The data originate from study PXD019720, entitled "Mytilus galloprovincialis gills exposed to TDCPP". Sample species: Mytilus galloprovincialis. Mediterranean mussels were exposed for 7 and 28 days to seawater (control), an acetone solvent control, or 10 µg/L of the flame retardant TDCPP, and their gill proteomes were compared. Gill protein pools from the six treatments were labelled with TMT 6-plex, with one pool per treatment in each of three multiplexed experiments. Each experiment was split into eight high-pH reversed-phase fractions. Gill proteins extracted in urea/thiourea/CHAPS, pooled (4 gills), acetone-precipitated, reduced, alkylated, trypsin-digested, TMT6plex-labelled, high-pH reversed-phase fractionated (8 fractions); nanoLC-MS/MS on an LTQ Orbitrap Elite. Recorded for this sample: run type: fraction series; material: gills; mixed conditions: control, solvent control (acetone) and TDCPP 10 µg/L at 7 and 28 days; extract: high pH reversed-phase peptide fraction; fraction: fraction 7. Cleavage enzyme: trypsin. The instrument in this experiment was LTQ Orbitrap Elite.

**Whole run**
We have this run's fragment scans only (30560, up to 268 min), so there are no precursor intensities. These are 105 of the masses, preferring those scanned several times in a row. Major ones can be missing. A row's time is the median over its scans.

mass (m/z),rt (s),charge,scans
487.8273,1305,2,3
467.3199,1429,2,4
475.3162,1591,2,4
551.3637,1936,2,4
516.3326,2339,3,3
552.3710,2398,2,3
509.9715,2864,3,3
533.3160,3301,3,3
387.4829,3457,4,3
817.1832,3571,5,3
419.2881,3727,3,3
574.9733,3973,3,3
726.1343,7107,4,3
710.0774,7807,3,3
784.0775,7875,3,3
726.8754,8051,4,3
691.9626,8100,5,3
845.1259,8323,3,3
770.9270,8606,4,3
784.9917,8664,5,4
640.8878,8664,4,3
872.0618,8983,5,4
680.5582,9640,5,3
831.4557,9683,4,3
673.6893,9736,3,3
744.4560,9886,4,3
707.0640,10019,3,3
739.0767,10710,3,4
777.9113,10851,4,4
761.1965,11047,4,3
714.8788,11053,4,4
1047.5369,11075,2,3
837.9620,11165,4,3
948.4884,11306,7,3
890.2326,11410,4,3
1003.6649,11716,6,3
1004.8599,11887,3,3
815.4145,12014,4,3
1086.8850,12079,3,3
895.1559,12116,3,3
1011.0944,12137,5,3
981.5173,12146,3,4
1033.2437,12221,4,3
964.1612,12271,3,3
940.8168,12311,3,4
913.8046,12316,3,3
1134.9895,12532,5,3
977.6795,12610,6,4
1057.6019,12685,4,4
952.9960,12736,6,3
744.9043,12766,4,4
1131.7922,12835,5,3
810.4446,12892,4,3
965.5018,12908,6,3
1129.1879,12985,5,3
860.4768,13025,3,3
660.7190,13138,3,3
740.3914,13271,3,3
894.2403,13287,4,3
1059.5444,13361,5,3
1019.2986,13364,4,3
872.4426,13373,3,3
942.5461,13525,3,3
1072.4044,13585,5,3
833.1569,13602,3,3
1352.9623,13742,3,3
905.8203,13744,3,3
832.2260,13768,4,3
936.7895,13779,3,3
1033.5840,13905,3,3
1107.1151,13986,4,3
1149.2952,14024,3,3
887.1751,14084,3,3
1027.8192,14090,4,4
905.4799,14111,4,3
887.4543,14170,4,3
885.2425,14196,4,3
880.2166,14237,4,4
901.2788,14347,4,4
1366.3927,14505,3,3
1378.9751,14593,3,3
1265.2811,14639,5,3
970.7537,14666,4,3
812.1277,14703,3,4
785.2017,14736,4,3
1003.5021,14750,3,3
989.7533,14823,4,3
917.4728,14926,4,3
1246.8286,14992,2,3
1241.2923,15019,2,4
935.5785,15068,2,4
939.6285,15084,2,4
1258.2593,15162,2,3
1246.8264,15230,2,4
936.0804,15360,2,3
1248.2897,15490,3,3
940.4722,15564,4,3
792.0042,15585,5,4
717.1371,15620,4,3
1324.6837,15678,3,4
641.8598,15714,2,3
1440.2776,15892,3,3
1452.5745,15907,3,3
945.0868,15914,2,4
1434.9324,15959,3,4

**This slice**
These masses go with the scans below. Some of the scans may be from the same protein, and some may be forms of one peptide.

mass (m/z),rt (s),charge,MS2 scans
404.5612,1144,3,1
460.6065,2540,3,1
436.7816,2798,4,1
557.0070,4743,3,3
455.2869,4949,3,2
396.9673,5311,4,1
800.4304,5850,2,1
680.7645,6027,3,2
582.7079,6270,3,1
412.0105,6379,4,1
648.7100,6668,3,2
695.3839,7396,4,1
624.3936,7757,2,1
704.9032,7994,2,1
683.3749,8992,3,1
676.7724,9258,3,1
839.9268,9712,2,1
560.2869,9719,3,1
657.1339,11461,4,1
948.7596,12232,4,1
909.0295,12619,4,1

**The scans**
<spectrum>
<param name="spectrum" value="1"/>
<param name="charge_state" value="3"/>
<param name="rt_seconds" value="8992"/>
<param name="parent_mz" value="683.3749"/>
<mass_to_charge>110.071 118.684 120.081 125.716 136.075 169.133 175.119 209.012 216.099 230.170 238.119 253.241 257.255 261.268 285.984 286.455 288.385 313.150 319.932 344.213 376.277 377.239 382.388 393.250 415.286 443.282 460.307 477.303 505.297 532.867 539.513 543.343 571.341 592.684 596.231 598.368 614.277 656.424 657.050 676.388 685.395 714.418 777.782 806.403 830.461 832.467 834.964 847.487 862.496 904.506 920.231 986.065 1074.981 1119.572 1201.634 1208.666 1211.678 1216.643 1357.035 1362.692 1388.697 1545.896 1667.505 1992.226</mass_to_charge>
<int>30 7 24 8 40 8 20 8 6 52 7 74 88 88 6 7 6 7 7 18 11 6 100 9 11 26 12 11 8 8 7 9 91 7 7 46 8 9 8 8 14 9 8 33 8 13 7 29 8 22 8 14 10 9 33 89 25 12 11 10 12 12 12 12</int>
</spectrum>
Call: [+229.1629]-NVQLYGPTNFSPVINR, confident, 99%
Protein: C2 domain-containing protein (MGAL_10B032472, A0A8B6EX76)
Interpreted peaks:
- 175.119: y1
- 598.368: y5
- 685.395: y6
- 832.467: y7
- 1201.634: y11
- 344.213: b1
- 443.282: b2
- 571.341: b3
- 847.487: b5
- 904.506: b6
- 1216.643: b9
- 830.461: b5-NH3
- 415.286: a2
- 543.343: a3
- 313.150: internal-PTN
- 120.081: immonium F
- 136.075: immonium Y
- 230.170: intact tag

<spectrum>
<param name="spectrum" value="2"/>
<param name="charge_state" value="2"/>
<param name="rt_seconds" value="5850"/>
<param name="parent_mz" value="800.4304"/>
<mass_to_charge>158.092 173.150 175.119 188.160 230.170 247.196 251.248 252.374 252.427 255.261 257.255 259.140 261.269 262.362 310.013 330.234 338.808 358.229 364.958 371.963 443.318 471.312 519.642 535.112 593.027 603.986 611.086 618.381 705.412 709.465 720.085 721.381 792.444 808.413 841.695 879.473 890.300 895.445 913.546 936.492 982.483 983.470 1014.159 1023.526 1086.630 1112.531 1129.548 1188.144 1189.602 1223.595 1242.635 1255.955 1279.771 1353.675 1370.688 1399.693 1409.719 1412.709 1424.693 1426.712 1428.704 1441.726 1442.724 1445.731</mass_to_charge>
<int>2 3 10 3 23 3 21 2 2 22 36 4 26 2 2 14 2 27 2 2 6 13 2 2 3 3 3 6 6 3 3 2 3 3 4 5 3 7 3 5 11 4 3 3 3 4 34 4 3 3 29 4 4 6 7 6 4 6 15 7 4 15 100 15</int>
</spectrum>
Call: [+229.1629]-QIFSSSGSSTLTR, confident, 99%
Protein: Myosin XVIII (MGAL_10B019248, A0A8B6FHP7)
Interpreted peaks:
- 175.119: y1
- 721.381: y7
- 808.413: y8
- 895.445: y9
- 982.483: y10
- 1129.548: y11
- 1242.635: y12
- 358.229: b1
- 471.312: b2
- 618.381: b3
- 705.412: b4
- 792.444: b5
- 879.473: b6
- 936.492: b7
- 1023.526: b8
- 158.092: y1-NH3
- 259.140: y2-NH3
- 1112.531: y11-NH3
- 330.234: a1
- 443.318: a2
- 230.170: intact tag

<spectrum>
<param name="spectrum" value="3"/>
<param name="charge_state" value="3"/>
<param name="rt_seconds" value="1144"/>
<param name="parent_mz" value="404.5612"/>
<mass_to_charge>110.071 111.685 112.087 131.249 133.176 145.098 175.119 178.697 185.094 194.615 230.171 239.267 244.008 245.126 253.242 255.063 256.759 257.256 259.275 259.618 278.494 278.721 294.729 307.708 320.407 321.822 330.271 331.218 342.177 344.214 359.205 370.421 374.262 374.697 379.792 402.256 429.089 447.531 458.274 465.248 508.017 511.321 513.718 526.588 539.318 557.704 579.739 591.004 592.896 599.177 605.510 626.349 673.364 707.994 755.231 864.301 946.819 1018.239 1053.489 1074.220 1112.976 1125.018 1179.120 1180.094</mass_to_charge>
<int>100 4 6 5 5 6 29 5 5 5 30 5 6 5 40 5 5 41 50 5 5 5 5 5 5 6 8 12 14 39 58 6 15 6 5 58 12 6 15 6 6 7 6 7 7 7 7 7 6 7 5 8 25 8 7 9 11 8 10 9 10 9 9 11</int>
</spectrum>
Call: [+229.1629]-TAHSQVPSR, confident, 99%
Protein: S phase cyclin A-associated protein in the endoplasmic reticulum (MGAL_10B083032, A0A8B6CQG7)
Interpreted peaks:
- 175.119: y1
- 359.205: y3
- 458.274: y4
- 673.364: y6
- 331.218: b1
- 402.256: b2
- 539.318: b3
- 626.349: b4
- 245.126: y2-NH3
- 342.177: y3-NH3
- 374.262: a2
- 511.321: a3
- 185.094: internal-PS
- 110.071: immonium H
- 112.087: immonium R-NH3
- 230.171: intact tag

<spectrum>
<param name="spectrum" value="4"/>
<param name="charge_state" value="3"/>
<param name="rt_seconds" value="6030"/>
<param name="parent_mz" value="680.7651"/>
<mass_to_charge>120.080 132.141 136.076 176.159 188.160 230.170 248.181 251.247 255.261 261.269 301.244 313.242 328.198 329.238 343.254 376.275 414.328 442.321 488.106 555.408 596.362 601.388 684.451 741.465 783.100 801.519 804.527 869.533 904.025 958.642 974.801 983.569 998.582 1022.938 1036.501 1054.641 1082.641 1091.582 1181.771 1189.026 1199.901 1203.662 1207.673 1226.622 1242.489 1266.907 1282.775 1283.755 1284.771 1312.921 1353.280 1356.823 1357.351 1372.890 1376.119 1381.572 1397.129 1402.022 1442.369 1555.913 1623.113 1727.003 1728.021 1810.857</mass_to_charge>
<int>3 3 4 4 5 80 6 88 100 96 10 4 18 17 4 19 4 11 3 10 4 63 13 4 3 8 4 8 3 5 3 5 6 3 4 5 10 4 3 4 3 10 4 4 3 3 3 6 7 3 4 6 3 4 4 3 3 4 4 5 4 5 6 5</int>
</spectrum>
Call: [+229.1629]-VILEGQNVK[+229.1629]PQK[+229.1629], confident, 99%
Protein: Epimerase family protein SDR39U1 (MGAL_10B027931, A0A8B6BJ87)
Interpreted peaks:
- 376.275: y1
- 601.388: y3
- 958.642: y4
- 1356.823: y8
- 329.238: b1
- 442.321: b2
- 555.408: b3
- 684.451: b4
- 741.465: b5
- 869.533: b6
- 983.569: b7
- 1082.641: b8
- 1282.775: y7-NH3
- 301.244: a1
- 414.328: a2
- 1054.641: a8
- 230.170: intact tag

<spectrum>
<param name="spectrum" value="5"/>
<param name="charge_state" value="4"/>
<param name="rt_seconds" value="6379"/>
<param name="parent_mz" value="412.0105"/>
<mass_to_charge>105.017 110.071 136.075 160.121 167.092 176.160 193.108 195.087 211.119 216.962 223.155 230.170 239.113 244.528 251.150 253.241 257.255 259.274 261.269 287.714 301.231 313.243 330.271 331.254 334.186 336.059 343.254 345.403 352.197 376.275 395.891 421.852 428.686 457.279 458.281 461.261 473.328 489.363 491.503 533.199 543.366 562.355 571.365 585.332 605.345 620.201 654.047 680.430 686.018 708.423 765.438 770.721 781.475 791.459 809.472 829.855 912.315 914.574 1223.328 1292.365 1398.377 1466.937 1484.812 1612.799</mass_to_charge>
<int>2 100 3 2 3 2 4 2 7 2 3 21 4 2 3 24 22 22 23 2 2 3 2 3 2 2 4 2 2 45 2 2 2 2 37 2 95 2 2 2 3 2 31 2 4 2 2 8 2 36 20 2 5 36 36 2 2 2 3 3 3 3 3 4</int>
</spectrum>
Call: [+229.1629]-IDLHTHILPK[+229.1629], confident, 99%
Protein: 2-amino-3-carboxymuconate-6-semialdehyde decarboxylase (MGAL_10B011172, A0A8B6CKV7)
Interpreted peaks:
- 376.275: y1
- 473.328: y2
- 343.254: b1
- 458.281: b2
- 571.365: b3
- 708.423: b4
- 809.472: b5
- 791.459: b5-H2O
- 543.366: a3
- 680.430: a4
- 781.475: a5
- 211.119: internal-HT-CO
- 223.155: internal-LH-CO
- 239.113: internal-HT
- 251.150: internal-LH
- 334.186: internal-LHT-H2O
- 352.197: internal-LHT
- 110.071: immonium H
- 230.170: intact tag

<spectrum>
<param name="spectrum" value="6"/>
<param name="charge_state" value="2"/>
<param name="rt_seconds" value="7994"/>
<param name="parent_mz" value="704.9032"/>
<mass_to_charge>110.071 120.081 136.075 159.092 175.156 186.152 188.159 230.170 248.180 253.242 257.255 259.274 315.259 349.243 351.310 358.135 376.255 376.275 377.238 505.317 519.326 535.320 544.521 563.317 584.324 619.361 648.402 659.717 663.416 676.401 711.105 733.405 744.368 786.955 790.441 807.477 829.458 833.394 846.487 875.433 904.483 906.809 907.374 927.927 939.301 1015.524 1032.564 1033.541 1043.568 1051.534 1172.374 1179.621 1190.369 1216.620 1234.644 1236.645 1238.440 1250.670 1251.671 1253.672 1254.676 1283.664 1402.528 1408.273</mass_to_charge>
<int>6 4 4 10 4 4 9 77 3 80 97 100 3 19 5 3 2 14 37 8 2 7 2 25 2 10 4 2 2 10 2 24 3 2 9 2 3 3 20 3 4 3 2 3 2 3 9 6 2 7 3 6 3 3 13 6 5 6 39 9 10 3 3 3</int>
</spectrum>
Call: [+229.1629]-FWLNNEK[+229.1629], confident, 99%
Protein: Erythrocyte membrane protein band 4.1 (MGAL_10B088101, A0A8B6FT17)
Interpreted peaks:
- 376.275: y1
- 505.317: y2
- 619.361: y3
- 733.405: y4
- 846.487: y5
- 1032.564: y6
- 377.238: b1
- 563.317: b2
- 676.401: b3
- 790.441: b4
- 904.483: b5
- 829.458: y5-NH3
- 1015.524: b6-H2O
- 349.243: a1
- 535.320: a2
- 648.402: a3
- 358.135: internal-NNE
- 120.081: immonium F
- 159.092: immonium W
- 230.170: intact tag

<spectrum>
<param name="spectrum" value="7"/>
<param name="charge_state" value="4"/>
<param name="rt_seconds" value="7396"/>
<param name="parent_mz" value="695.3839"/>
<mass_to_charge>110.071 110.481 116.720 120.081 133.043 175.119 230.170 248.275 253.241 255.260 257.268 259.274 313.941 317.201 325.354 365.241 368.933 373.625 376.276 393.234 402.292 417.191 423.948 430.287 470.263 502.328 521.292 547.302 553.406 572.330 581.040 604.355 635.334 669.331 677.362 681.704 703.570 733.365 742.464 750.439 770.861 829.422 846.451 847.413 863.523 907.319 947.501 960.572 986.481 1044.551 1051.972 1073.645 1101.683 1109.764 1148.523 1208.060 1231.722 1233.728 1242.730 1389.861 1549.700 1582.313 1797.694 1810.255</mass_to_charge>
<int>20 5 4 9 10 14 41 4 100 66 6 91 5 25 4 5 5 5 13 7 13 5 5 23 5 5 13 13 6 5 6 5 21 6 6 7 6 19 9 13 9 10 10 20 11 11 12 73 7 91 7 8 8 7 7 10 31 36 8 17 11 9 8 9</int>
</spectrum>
Call: [+229.1629]-YQNPDRFQVK[+229.1629]PTLGELC[+57.0215]VR, confident, 99%
Protein: Spermatogenesis-associated protein 4 (MGAL_10B010833, A0A8B6BNQ4)
Interpreted peaks:
- 175.119: y1
- 547.302: y4
- 733.365: y6
- 846.451: y7
- 947.501: y8
- 1044.551: y9
- 393.234: b1
- 521.292: b2
- 635.334: b3
- 847.413: b5
- 417.191: y3-NH3
- 829.422: y7-NH3
- 986.481: b6-NH3
- 365.241: a1
- 120.081: immonium F
- 133.043: immonium C(cam)
- 230.170: intact tag

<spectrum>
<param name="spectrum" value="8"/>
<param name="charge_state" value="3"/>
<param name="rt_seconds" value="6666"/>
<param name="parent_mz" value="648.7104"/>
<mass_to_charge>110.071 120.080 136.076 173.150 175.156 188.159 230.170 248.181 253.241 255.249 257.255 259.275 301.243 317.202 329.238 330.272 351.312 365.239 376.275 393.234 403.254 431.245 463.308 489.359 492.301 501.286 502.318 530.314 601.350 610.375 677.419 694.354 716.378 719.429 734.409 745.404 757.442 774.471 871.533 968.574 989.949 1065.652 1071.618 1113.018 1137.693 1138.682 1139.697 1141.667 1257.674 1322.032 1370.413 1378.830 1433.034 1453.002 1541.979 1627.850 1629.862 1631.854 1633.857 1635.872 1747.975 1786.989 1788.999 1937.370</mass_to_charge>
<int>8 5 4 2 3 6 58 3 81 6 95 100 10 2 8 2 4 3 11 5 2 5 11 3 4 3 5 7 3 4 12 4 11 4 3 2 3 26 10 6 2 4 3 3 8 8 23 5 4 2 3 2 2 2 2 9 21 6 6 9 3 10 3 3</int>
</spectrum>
Call: [+229.1629]-SNVADK[+229.1629]NFFSK[+229.1629], probable, 90%
Protein: Neutral alpha-glucosidase AB (MGAL_10B088361, A0A8B6E2Z9)
Interpreted peaks:
- 376.275: y1
- 463.308: y2
- 610.375: y3
- 757.442: y4
- 317.202: b1
- 431.245: b2
- 530.314: b3
- 601.350: b4
- 716.378: b5
- 403.254: a2
- 502.318: a3
- 120.080: immonium F
- 230.170: intact tag

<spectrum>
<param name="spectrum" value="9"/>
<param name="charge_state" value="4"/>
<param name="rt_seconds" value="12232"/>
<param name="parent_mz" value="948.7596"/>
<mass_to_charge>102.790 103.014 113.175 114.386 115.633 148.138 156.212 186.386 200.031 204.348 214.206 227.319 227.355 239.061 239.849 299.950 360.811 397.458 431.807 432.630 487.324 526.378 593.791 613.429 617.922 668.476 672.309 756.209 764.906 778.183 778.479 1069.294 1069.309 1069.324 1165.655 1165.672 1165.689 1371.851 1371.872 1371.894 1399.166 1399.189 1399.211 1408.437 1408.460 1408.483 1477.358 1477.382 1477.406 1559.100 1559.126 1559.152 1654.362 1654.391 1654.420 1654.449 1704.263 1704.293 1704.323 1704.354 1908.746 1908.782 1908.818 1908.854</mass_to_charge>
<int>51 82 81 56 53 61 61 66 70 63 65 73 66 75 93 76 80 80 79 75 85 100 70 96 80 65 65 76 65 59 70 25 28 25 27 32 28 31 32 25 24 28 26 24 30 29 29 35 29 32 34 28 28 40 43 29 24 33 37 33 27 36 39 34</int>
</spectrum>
Call: no confident match

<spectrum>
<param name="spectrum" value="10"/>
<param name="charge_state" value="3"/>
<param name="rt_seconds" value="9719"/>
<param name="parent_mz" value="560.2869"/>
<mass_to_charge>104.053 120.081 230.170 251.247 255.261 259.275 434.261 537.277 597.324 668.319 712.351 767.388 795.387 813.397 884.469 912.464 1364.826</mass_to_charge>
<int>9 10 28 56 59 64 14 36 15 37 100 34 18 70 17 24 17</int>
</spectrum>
Call: [+229.1629]-FGYDTVVMGASFR, confident, 99%
Protein: Transaldolase (MGAL_10B014335, A0A8B6FQW6)
Interpreted peaks:
- 537.277: y5
- 668.319: y6
- 767.388: y7
- 434.261: b2
- 597.324: b3
- 712.351: b4
- 813.397: b5
- 912.464: b6
- 795.387: b5-H2O
- 884.469: a6
- 104.053: immonium M
- 120.081: immonium F
- 230.170: intact tag

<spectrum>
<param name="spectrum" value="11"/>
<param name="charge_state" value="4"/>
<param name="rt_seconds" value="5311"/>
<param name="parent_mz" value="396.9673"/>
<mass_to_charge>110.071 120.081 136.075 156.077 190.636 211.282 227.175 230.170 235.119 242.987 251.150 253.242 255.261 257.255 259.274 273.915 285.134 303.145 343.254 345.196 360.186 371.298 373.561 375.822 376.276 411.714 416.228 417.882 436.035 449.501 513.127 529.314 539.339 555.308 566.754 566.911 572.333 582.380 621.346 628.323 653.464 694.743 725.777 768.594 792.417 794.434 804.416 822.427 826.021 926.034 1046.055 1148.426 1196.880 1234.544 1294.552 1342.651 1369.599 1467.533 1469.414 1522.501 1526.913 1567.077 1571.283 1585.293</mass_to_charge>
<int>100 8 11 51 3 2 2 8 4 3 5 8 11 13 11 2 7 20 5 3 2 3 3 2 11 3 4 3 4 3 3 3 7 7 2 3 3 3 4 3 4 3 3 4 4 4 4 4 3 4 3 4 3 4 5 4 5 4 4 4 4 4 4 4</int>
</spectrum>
Call: [+229.1629]-RADYSPHLIFH, confident, 99%
Protein: 2-amino-3-carboxymuconate-6-semialdehyde decarboxylase (MGAL_10B011172, A0A8B6CKV7)
Interpreted peaks:
- 156.077: y1
- 303.145: y2
- 416.228: y3
- 529.314: y4
- 572.333: b3
- 822.427: b5
- 411.714: b5²⁺
- 285.134: y2-H2O
- 555.308: b3-NH3
- 804.416: b5-H2O
- 794.434: a5
- 227.175: internal-LI
- 235.119: internal-PH
- 251.150: internal-HL
- 110.071: immonium H
- 120.081: immonium F
- 136.075: immonium Y
- 230.170: intact tag

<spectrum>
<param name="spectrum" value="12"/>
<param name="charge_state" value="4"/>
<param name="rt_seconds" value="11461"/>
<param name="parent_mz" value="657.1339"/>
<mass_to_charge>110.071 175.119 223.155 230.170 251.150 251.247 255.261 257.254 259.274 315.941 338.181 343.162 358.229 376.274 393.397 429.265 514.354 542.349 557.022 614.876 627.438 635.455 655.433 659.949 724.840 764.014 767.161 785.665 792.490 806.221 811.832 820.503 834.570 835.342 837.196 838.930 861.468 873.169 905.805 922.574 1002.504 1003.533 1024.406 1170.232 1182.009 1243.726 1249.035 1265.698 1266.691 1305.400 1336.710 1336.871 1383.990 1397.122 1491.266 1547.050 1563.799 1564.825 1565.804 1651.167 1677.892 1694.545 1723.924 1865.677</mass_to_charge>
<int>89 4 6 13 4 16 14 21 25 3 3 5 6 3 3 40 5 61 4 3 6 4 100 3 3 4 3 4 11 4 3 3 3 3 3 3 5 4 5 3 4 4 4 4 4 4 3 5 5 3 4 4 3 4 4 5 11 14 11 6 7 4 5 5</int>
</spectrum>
Call: [+229.1629]-QAILHILDNLDLDK[+229.1629]LNYR, confident, 99%
Protein: Myosin XVIII (MGAL_10B019248, A0A8B6FHP7)
Interpreted peaks:
- 175.119: y1
- 338.181: y2
- 1265.698: y8
- 358.229: b1
- 429.265: b2
- 542.349: b3
- 655.433: b4
- 792.490: b5
- 514.354: a3
- 627.438: a4
- 223.155: internal-LH-CO
- 251.150: internal-LH
- 343.162: internal-LDN
- 110.071: immonium H
- 230.170: intact tag
- 1266.691: y8 iso1

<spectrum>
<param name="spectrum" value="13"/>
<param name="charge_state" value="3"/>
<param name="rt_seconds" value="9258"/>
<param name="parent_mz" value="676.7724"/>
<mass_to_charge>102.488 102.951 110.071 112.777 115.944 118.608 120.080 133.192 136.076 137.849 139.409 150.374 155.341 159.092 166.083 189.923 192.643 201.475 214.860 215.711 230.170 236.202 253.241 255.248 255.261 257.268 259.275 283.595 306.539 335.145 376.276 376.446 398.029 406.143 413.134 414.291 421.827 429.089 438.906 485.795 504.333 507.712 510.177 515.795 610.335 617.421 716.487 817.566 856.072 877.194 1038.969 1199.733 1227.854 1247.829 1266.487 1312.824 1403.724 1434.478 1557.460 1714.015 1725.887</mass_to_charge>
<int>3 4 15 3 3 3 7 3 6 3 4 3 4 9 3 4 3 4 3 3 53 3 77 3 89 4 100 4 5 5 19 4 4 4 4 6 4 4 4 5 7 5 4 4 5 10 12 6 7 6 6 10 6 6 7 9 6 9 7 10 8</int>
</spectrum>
Call: [+229.1629]-ALLK[+229.1629]DAEIVIQK[+229.1629], probable, 90%
Protein: Myosin XVIII (MGAL_10B019248, A0A8B6FHP7)
Interpreted peaks:
- 376.276: y1
- 504.333: y2
- 617.421: y3
- 716.487: y4
- 414.291: b2
- 1199.733: b7
- 1312.824: b8
- 230.170: intact tag

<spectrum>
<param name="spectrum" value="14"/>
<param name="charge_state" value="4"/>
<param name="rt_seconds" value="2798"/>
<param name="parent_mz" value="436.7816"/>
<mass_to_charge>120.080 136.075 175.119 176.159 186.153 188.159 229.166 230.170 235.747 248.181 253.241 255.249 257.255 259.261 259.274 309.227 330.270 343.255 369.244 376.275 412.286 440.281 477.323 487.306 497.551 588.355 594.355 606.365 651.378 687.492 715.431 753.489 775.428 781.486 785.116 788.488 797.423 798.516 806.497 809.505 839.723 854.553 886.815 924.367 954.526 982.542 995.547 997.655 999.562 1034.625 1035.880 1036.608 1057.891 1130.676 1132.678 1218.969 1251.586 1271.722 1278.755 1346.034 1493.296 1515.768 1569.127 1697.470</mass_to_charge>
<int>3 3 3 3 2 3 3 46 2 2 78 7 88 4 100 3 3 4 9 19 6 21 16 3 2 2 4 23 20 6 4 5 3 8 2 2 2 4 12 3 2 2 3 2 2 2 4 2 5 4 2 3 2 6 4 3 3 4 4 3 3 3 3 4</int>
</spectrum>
Call: [+229.1629]-RAPGGIK[+229.1629]ETK[+229.1629], probable, 90%
Protein: Myeloid leukemia factor 1 (MGAL_10B001695, A0A8B6BGN5)
Interpreted peaks:
- 376.275: y1
- 477.323: y2
- 606.365: y3
- 781.486: b6
- 588.355: y3-H2O
- 440.281: b2-NH3
- 594.355: b4-NH3
- 651.378: b5-NH3
- 753.489: a6
- 230.170: intact tag

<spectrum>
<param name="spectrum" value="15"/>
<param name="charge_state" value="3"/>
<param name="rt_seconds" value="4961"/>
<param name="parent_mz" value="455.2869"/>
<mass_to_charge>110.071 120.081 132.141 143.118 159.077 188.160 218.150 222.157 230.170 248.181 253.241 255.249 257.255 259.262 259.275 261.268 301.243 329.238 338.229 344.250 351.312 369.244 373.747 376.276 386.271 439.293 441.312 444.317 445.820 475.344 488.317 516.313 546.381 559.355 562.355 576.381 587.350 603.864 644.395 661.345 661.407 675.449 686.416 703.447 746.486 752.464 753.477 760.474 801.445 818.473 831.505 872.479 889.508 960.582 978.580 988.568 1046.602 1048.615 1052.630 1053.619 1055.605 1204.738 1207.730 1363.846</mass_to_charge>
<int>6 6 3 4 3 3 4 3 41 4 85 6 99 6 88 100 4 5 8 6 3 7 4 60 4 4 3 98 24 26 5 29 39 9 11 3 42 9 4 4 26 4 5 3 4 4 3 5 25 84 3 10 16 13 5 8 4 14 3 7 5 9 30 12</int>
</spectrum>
Call: [+229.1629]-RFAVDAVK[+229.1629], confident, 99%
Protein: Transaldolase (MGAL_10B014335, A0A8B6FQW6)
Interpreted peaks:
- 376.276: y1
- 475.344: y2
- 546.381: y3
- 661.407: y4
- 760.474: y5
- 831.505: y6
- 978.580: y7
- 386.271: b1
- 703.447: b4
- 818.473: b5
- 889.508: b6
- 988.568: b7
- 516.313: b2-NH3
- 587.350: b3-NH3
- 686.416: b4-NH3
- 801.445: b5-NH3
- 872.479: b6-NH3
- 576.381: a3
- 675.449: a4
- 960.582: a7
- 1363.846: precursor
- 120.081: immonium F
- 230.170: intact tag

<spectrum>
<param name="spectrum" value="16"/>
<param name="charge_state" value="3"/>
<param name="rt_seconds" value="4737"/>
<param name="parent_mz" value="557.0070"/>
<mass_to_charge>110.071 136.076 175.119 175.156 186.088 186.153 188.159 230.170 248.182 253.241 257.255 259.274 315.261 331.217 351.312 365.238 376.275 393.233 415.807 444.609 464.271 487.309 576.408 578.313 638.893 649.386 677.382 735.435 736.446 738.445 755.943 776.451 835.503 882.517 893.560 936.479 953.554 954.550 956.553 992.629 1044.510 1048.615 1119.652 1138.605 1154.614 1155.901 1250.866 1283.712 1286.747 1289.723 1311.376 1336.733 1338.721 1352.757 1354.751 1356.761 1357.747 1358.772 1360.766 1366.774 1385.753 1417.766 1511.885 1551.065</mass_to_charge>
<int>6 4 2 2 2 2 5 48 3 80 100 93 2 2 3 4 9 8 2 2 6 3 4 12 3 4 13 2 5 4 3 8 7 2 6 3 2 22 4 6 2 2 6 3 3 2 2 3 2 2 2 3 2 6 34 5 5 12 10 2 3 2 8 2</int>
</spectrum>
Call: [+229.1629]-YANVVC[+57.0215]K[+229.1629]K[+229.1629], probable, 90%
Protein: Small ribosomal subunit protein uS13 (MGAL_10B015393, A0A8B6G0N3)
Interpreted peaks:
- 376.275: y1
- 893.560: y3
- 992.629: y4
- 638.893: y7²⁺
- 393.233: b1
- 464.271: b2
- 578.313: b3
- 677.382: b4
- 776.451: b5
- 936.479: b6
- 365.238: a1
- 649.386: a4
- 136.076: immonium Y
- 230.170: intact tag

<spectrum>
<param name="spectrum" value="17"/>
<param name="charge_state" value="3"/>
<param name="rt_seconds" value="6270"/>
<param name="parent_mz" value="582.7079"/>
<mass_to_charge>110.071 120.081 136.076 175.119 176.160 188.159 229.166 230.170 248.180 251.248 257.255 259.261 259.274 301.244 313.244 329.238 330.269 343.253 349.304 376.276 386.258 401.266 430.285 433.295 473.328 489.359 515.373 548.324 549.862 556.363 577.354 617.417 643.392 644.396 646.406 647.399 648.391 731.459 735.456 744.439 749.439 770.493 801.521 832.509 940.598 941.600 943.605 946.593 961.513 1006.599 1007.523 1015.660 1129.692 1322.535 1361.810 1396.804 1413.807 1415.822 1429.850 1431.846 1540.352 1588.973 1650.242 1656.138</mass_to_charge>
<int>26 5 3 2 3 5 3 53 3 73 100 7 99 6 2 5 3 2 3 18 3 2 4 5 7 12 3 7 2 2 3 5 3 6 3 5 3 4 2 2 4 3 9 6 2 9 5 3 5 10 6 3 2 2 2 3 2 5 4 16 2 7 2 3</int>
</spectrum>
Call: [+229.1629]-VK[+229.1629]DLTNQLK[+229.1629], probable, 90%
Protein: Golgin-84 (MGAL_10B075267, A0A8B6FWQ7)
Interpreted peaks:
- 376.276: y1
- 489.359: y2
- 617.417: y3
- 731.459: y4
- 832.509: y5
- 329.238: b1
- 801.521: b3
- 401.266: b3²⁺
- 1015.660: b5
- 1129.692: b6
- 301.244: a1
- 230.170: intact tag

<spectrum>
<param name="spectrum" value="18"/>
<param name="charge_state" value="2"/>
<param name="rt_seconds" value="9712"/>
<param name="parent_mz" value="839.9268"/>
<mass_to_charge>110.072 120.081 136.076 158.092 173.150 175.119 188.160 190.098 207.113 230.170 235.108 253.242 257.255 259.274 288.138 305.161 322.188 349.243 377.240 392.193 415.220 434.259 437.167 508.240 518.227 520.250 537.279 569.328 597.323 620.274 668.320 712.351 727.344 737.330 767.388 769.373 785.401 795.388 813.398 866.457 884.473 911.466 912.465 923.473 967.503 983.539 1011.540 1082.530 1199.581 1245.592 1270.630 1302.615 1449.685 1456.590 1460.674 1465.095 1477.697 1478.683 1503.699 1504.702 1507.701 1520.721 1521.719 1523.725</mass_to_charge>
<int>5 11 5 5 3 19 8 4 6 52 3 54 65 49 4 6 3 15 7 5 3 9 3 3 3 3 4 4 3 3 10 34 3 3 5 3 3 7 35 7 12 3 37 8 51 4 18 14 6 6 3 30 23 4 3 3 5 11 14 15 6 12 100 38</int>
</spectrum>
Same neutral mass as scan 10, at another charge and at about the same time. Shared peaks include scan 10's b2, b3, b4, b5, b6, y5, y6 and y7.
Call: [+229.1629]-FGYDTVVMGASFR, confident, 99%
Protein: Transaldolase (MGAL_10B014335, A0A8B6FQW6)
Interpreted peaks:
- 175.119: y1
- 322.188: y2
- 537.279: y5
- 668.320: y6
- 767.388: y7
- 866.457: y8
- 967.503: y9
- 1082.530: y10
- 1245.592: y11
- 1302.615: y12
- 377.240: b1
- 434.259: b2
- 597.323: b3
- 712.351: b4
- 813.398: b5
- 912.465: b6
- 1011.540: b7
- 1270.630: b10
- 158.092: y1-NH3
- 305.161: y2-NH3
- 392.193: y3-NH3
- 520.250: y5-NH3
- 795.388: b5-H2O
- 349.243: a1
- 569.328: a3
- 785.401: a5
- 884.473: a6
- 983.539: a7
- 207.113: internal-SF-CO
- 235.108: internal-SF
- 288.138: internal-VMG
- 415.220: internal-DTVV
- 437.167: internal-GYDT
- 120.081: immonium F
- 136.076: immonium Y
- 230.170: intact tag

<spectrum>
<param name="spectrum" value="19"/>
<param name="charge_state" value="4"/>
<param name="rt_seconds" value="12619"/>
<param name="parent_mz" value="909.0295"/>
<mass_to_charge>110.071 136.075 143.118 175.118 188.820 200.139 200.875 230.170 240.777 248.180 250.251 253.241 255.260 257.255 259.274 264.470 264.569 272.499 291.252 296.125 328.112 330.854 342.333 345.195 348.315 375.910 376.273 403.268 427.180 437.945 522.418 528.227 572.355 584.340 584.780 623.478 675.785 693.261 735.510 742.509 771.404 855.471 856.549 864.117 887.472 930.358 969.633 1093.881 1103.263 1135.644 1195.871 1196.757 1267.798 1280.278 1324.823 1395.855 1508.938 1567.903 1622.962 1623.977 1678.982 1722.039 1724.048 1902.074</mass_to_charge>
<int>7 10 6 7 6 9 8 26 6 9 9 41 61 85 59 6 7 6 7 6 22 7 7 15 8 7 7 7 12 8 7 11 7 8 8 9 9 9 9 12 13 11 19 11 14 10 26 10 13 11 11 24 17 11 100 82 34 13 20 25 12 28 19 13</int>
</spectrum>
Call: [+229.1629]-DINK[+229.1629]N[+0.9840]GIPDDVTAVVNLAGANILNPLK[+229.1629]R, likely, 80%; else [+229.1629]-DIN[+0.9840]K[+229.1629]NGIPDDVTAVVNLAGANILNPLK[+229.1629]R, unlikely, 10%
Protein: Epimerase family protein SDR39U1 (MGAL_10B027931, A0A8B6BJ87)
Interpreted peaks under the best match:
- 175.118: y1
- 742.509: y4
- 856.549: y5
- 969.633: y6
- 1196.757: y8
- 1267.798: y9
- 1324.823: y10
- 1395.855: y11
- 1508.938: y12
- 1622.962: y13
- 1722.039: y14
- 345.195: b1
- 771.404: b10²⁺
- 328.112: internal-PDD
- 427.180: internal-PDDV
- 528.227: internal-PDDVT
- 230.170: intact tag
- 1623.977: y13 iso1

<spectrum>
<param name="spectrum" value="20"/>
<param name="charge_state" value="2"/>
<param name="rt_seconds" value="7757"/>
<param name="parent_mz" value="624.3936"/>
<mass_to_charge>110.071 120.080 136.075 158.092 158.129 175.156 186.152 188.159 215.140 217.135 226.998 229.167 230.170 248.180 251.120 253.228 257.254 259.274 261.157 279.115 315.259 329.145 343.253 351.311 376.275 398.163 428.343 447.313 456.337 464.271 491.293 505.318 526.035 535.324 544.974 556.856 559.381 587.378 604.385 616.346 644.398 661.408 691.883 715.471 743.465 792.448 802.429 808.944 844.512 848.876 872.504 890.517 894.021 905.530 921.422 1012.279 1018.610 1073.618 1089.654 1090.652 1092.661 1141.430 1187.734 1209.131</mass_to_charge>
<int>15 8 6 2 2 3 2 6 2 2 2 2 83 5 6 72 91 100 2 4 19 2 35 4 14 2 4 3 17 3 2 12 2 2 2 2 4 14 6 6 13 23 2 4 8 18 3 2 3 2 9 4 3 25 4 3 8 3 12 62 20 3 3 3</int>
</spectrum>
Call: [+229.1629]-LLMGVEK[+229.1629], confident, 99%
Protein: Uncharacterized protein (MGAL_10B074170, A0A8B6G3A9)
Interpreted peaks:
- 376.275: y1
- 505.318: y2
- 604.385: y3
- 661.408: y4
- 792.448: y5
- 905.530: y6
- 343.253: b1
- 456.337: b2
- 587.378: b3
- 644.398: b4
- 743.465: b5
- 872.504: b6
- 315.259: a1
- 428.343: a2
- 559.381: a3
- 715.471: a5
- 844.512: a6
- 230.170: intact tag

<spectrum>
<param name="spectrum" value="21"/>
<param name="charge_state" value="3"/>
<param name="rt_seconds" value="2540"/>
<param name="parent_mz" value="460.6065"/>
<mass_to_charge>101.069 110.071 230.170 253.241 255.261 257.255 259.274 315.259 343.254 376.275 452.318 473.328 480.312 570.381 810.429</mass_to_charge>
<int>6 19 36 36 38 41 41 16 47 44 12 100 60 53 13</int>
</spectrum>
Call: [+229.1629]-LHQSDPPK[+229.1629], confident, 99%
Protein: Erythrocyte membrane protein band 4.1 (MGAL_10B088101, A0A8B6FT17)
Interpreted peaks:
- 376.275: y1
- 473.328: y2
- 570.381: y3
- 343.254: b1
- 480.312: b2
- 810.429: b5
- 315.259: a1
- 452.318: a2
- 101.069: immonium Q
- 110.071: immonium H
- 230.170: intact tag

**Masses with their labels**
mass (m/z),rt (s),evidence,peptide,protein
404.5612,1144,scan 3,[+229.1629]-TAHSQVPSR,S phase cyclin A-associated protein in the endoplasmic reticulum (A0A8B6CQG7)
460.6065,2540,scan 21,[+229.1629]-LHQSDPPK[+229.1629],Erythrocyte membrane protein band 4.1 (A0A8B6FT17)
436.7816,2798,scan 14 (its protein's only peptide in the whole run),[+229.1629]-RAPGGIK[+229.1629]ETK[+229.1629],Myeloid leukemia factor 1 (A0A8B6BGN5) (rests on one peptide)
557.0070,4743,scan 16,[+229.1629]-YANVVC[+57.0215]K[+229.1629]K[+229.1629],Small ribosomal subunit protein uS13 (A0A8B6G0N3)
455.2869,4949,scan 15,[+229.1629]-RFAVDAVK[+229.1629],Transaldolase (A0A8B6FQW6)
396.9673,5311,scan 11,[+229.1629]-RADYSPHLIFH,2-amino-3-carboxymuconate-6-semialdehyde decarboxylase (A0A8B6CKV7)
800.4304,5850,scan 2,[+229.1629]-QIFSSSGSSTLTR,Myosin XVIII (A0A8B6FHP7)
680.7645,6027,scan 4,[+229.1629]-VILEGQNVK[+229.1629]PQK[+229.1629],Epimerase family protein SDR39U1 (A0A8B6BJ87)
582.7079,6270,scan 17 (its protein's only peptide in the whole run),[+229.1629]-VK[+229.1629]DLTNQLK[+229.1629],Golgin-84 (A0A8B6FWQ7) (rests on one peptide)
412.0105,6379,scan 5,[+229.1629]-IDLHTHILPK[+229.1629],2-amino-3-carboxymuconate-6-semialdehyde decarboxylase (A0A8B6CKV7)
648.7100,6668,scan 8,[+229.1629]-SNVADK[+229.1629]NFFSK[+229.1629],Neutral alpha-glucosidase AB (A0A8B6E2Z9)
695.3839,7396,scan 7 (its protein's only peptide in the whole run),[+229.1629]-YQNPDRFQVK[+229.1629]PTLGELC[+57.0215]VR,Spermatogenesis-associated protein 4 (A0A8B6BNQ4) (rests on one peptide)
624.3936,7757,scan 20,[+229.1629]-LLMGVEK[+229.1629],Uncharacterized protein (A0A8B6G3A9)
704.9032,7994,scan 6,[+229.1629]-FWLNNEK[+229.1629],Erythrocyte membrane protein band 4.1 (A0A8B6FT17)
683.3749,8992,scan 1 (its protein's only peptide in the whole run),[+229.1629]-NVQLYGPTNFSPVINR,C2 domain-containing protein (A0A8B6EX76) (rests on one peptide)
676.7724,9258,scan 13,[+229.1629]-ALLK[+229.1629]DAEIVIQK[+229.1629],Myosin XVIII (A0A8B6FHP7)
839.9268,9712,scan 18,[+229.1629]-FGYDTVVMGASFR,Transaldolase (A0A8B6FQW6)
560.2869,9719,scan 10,[+229.1629]-FGYDTVVMGASFR,Transaldolase (A0A8B6FQW6)
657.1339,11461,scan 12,[+229.1629]-QAILHILDNLDLDK[+229.1629]LNYR,Myosin XVIII (A0A8B6FHP7)
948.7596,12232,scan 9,no label,-
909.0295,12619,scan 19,[+229.1629]-DINK[+229.1629]N[+0.9840]GIPDDVTAVVNLAGANILNPLK[+229.1629]R (uncertain),Epimerase family protein SDR39U1 (A0A8B6BJ87)

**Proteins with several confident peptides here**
- Scans 2, 12 and 13: 3 peptides of Myosin XVIII (MGAL_10B019248, A0A8B6FHP7). These scans cover residues 726-738, 1142-1159 and 1660-1671 of its 1789 residues.
- Scans 4 and 19: 2 peptides of Epimerase family protein SDR39U1 (MGAL_10B027931, A0A8B6BJ87). These scans cover residues 43-70 and 262-273 of its 295 residues.
- Scans 5 and 11: 2 peptides of 2-amino-3-carboxymuconate-6-semialdehyde decarboxylase (MGAL_10B011172, A0A8B6CKV7). These scans cover residues 3-12 and 331-341 of its 341 residues.
- Scans 6 and 21: 2 peptides of Erythrocyte membrane protein band 4.1 (MGAL_10B088101, A0A8B6FT17). These scans cover residues 244-250 and 475-482 of its 1012 residues.
- Scans 10, 15 and 18: 2 peptides of Transaldolase (MGAL_10B014335, A0A8B6FQW6). These scans cover residues 226-238 and 313-320 of its 330 residues.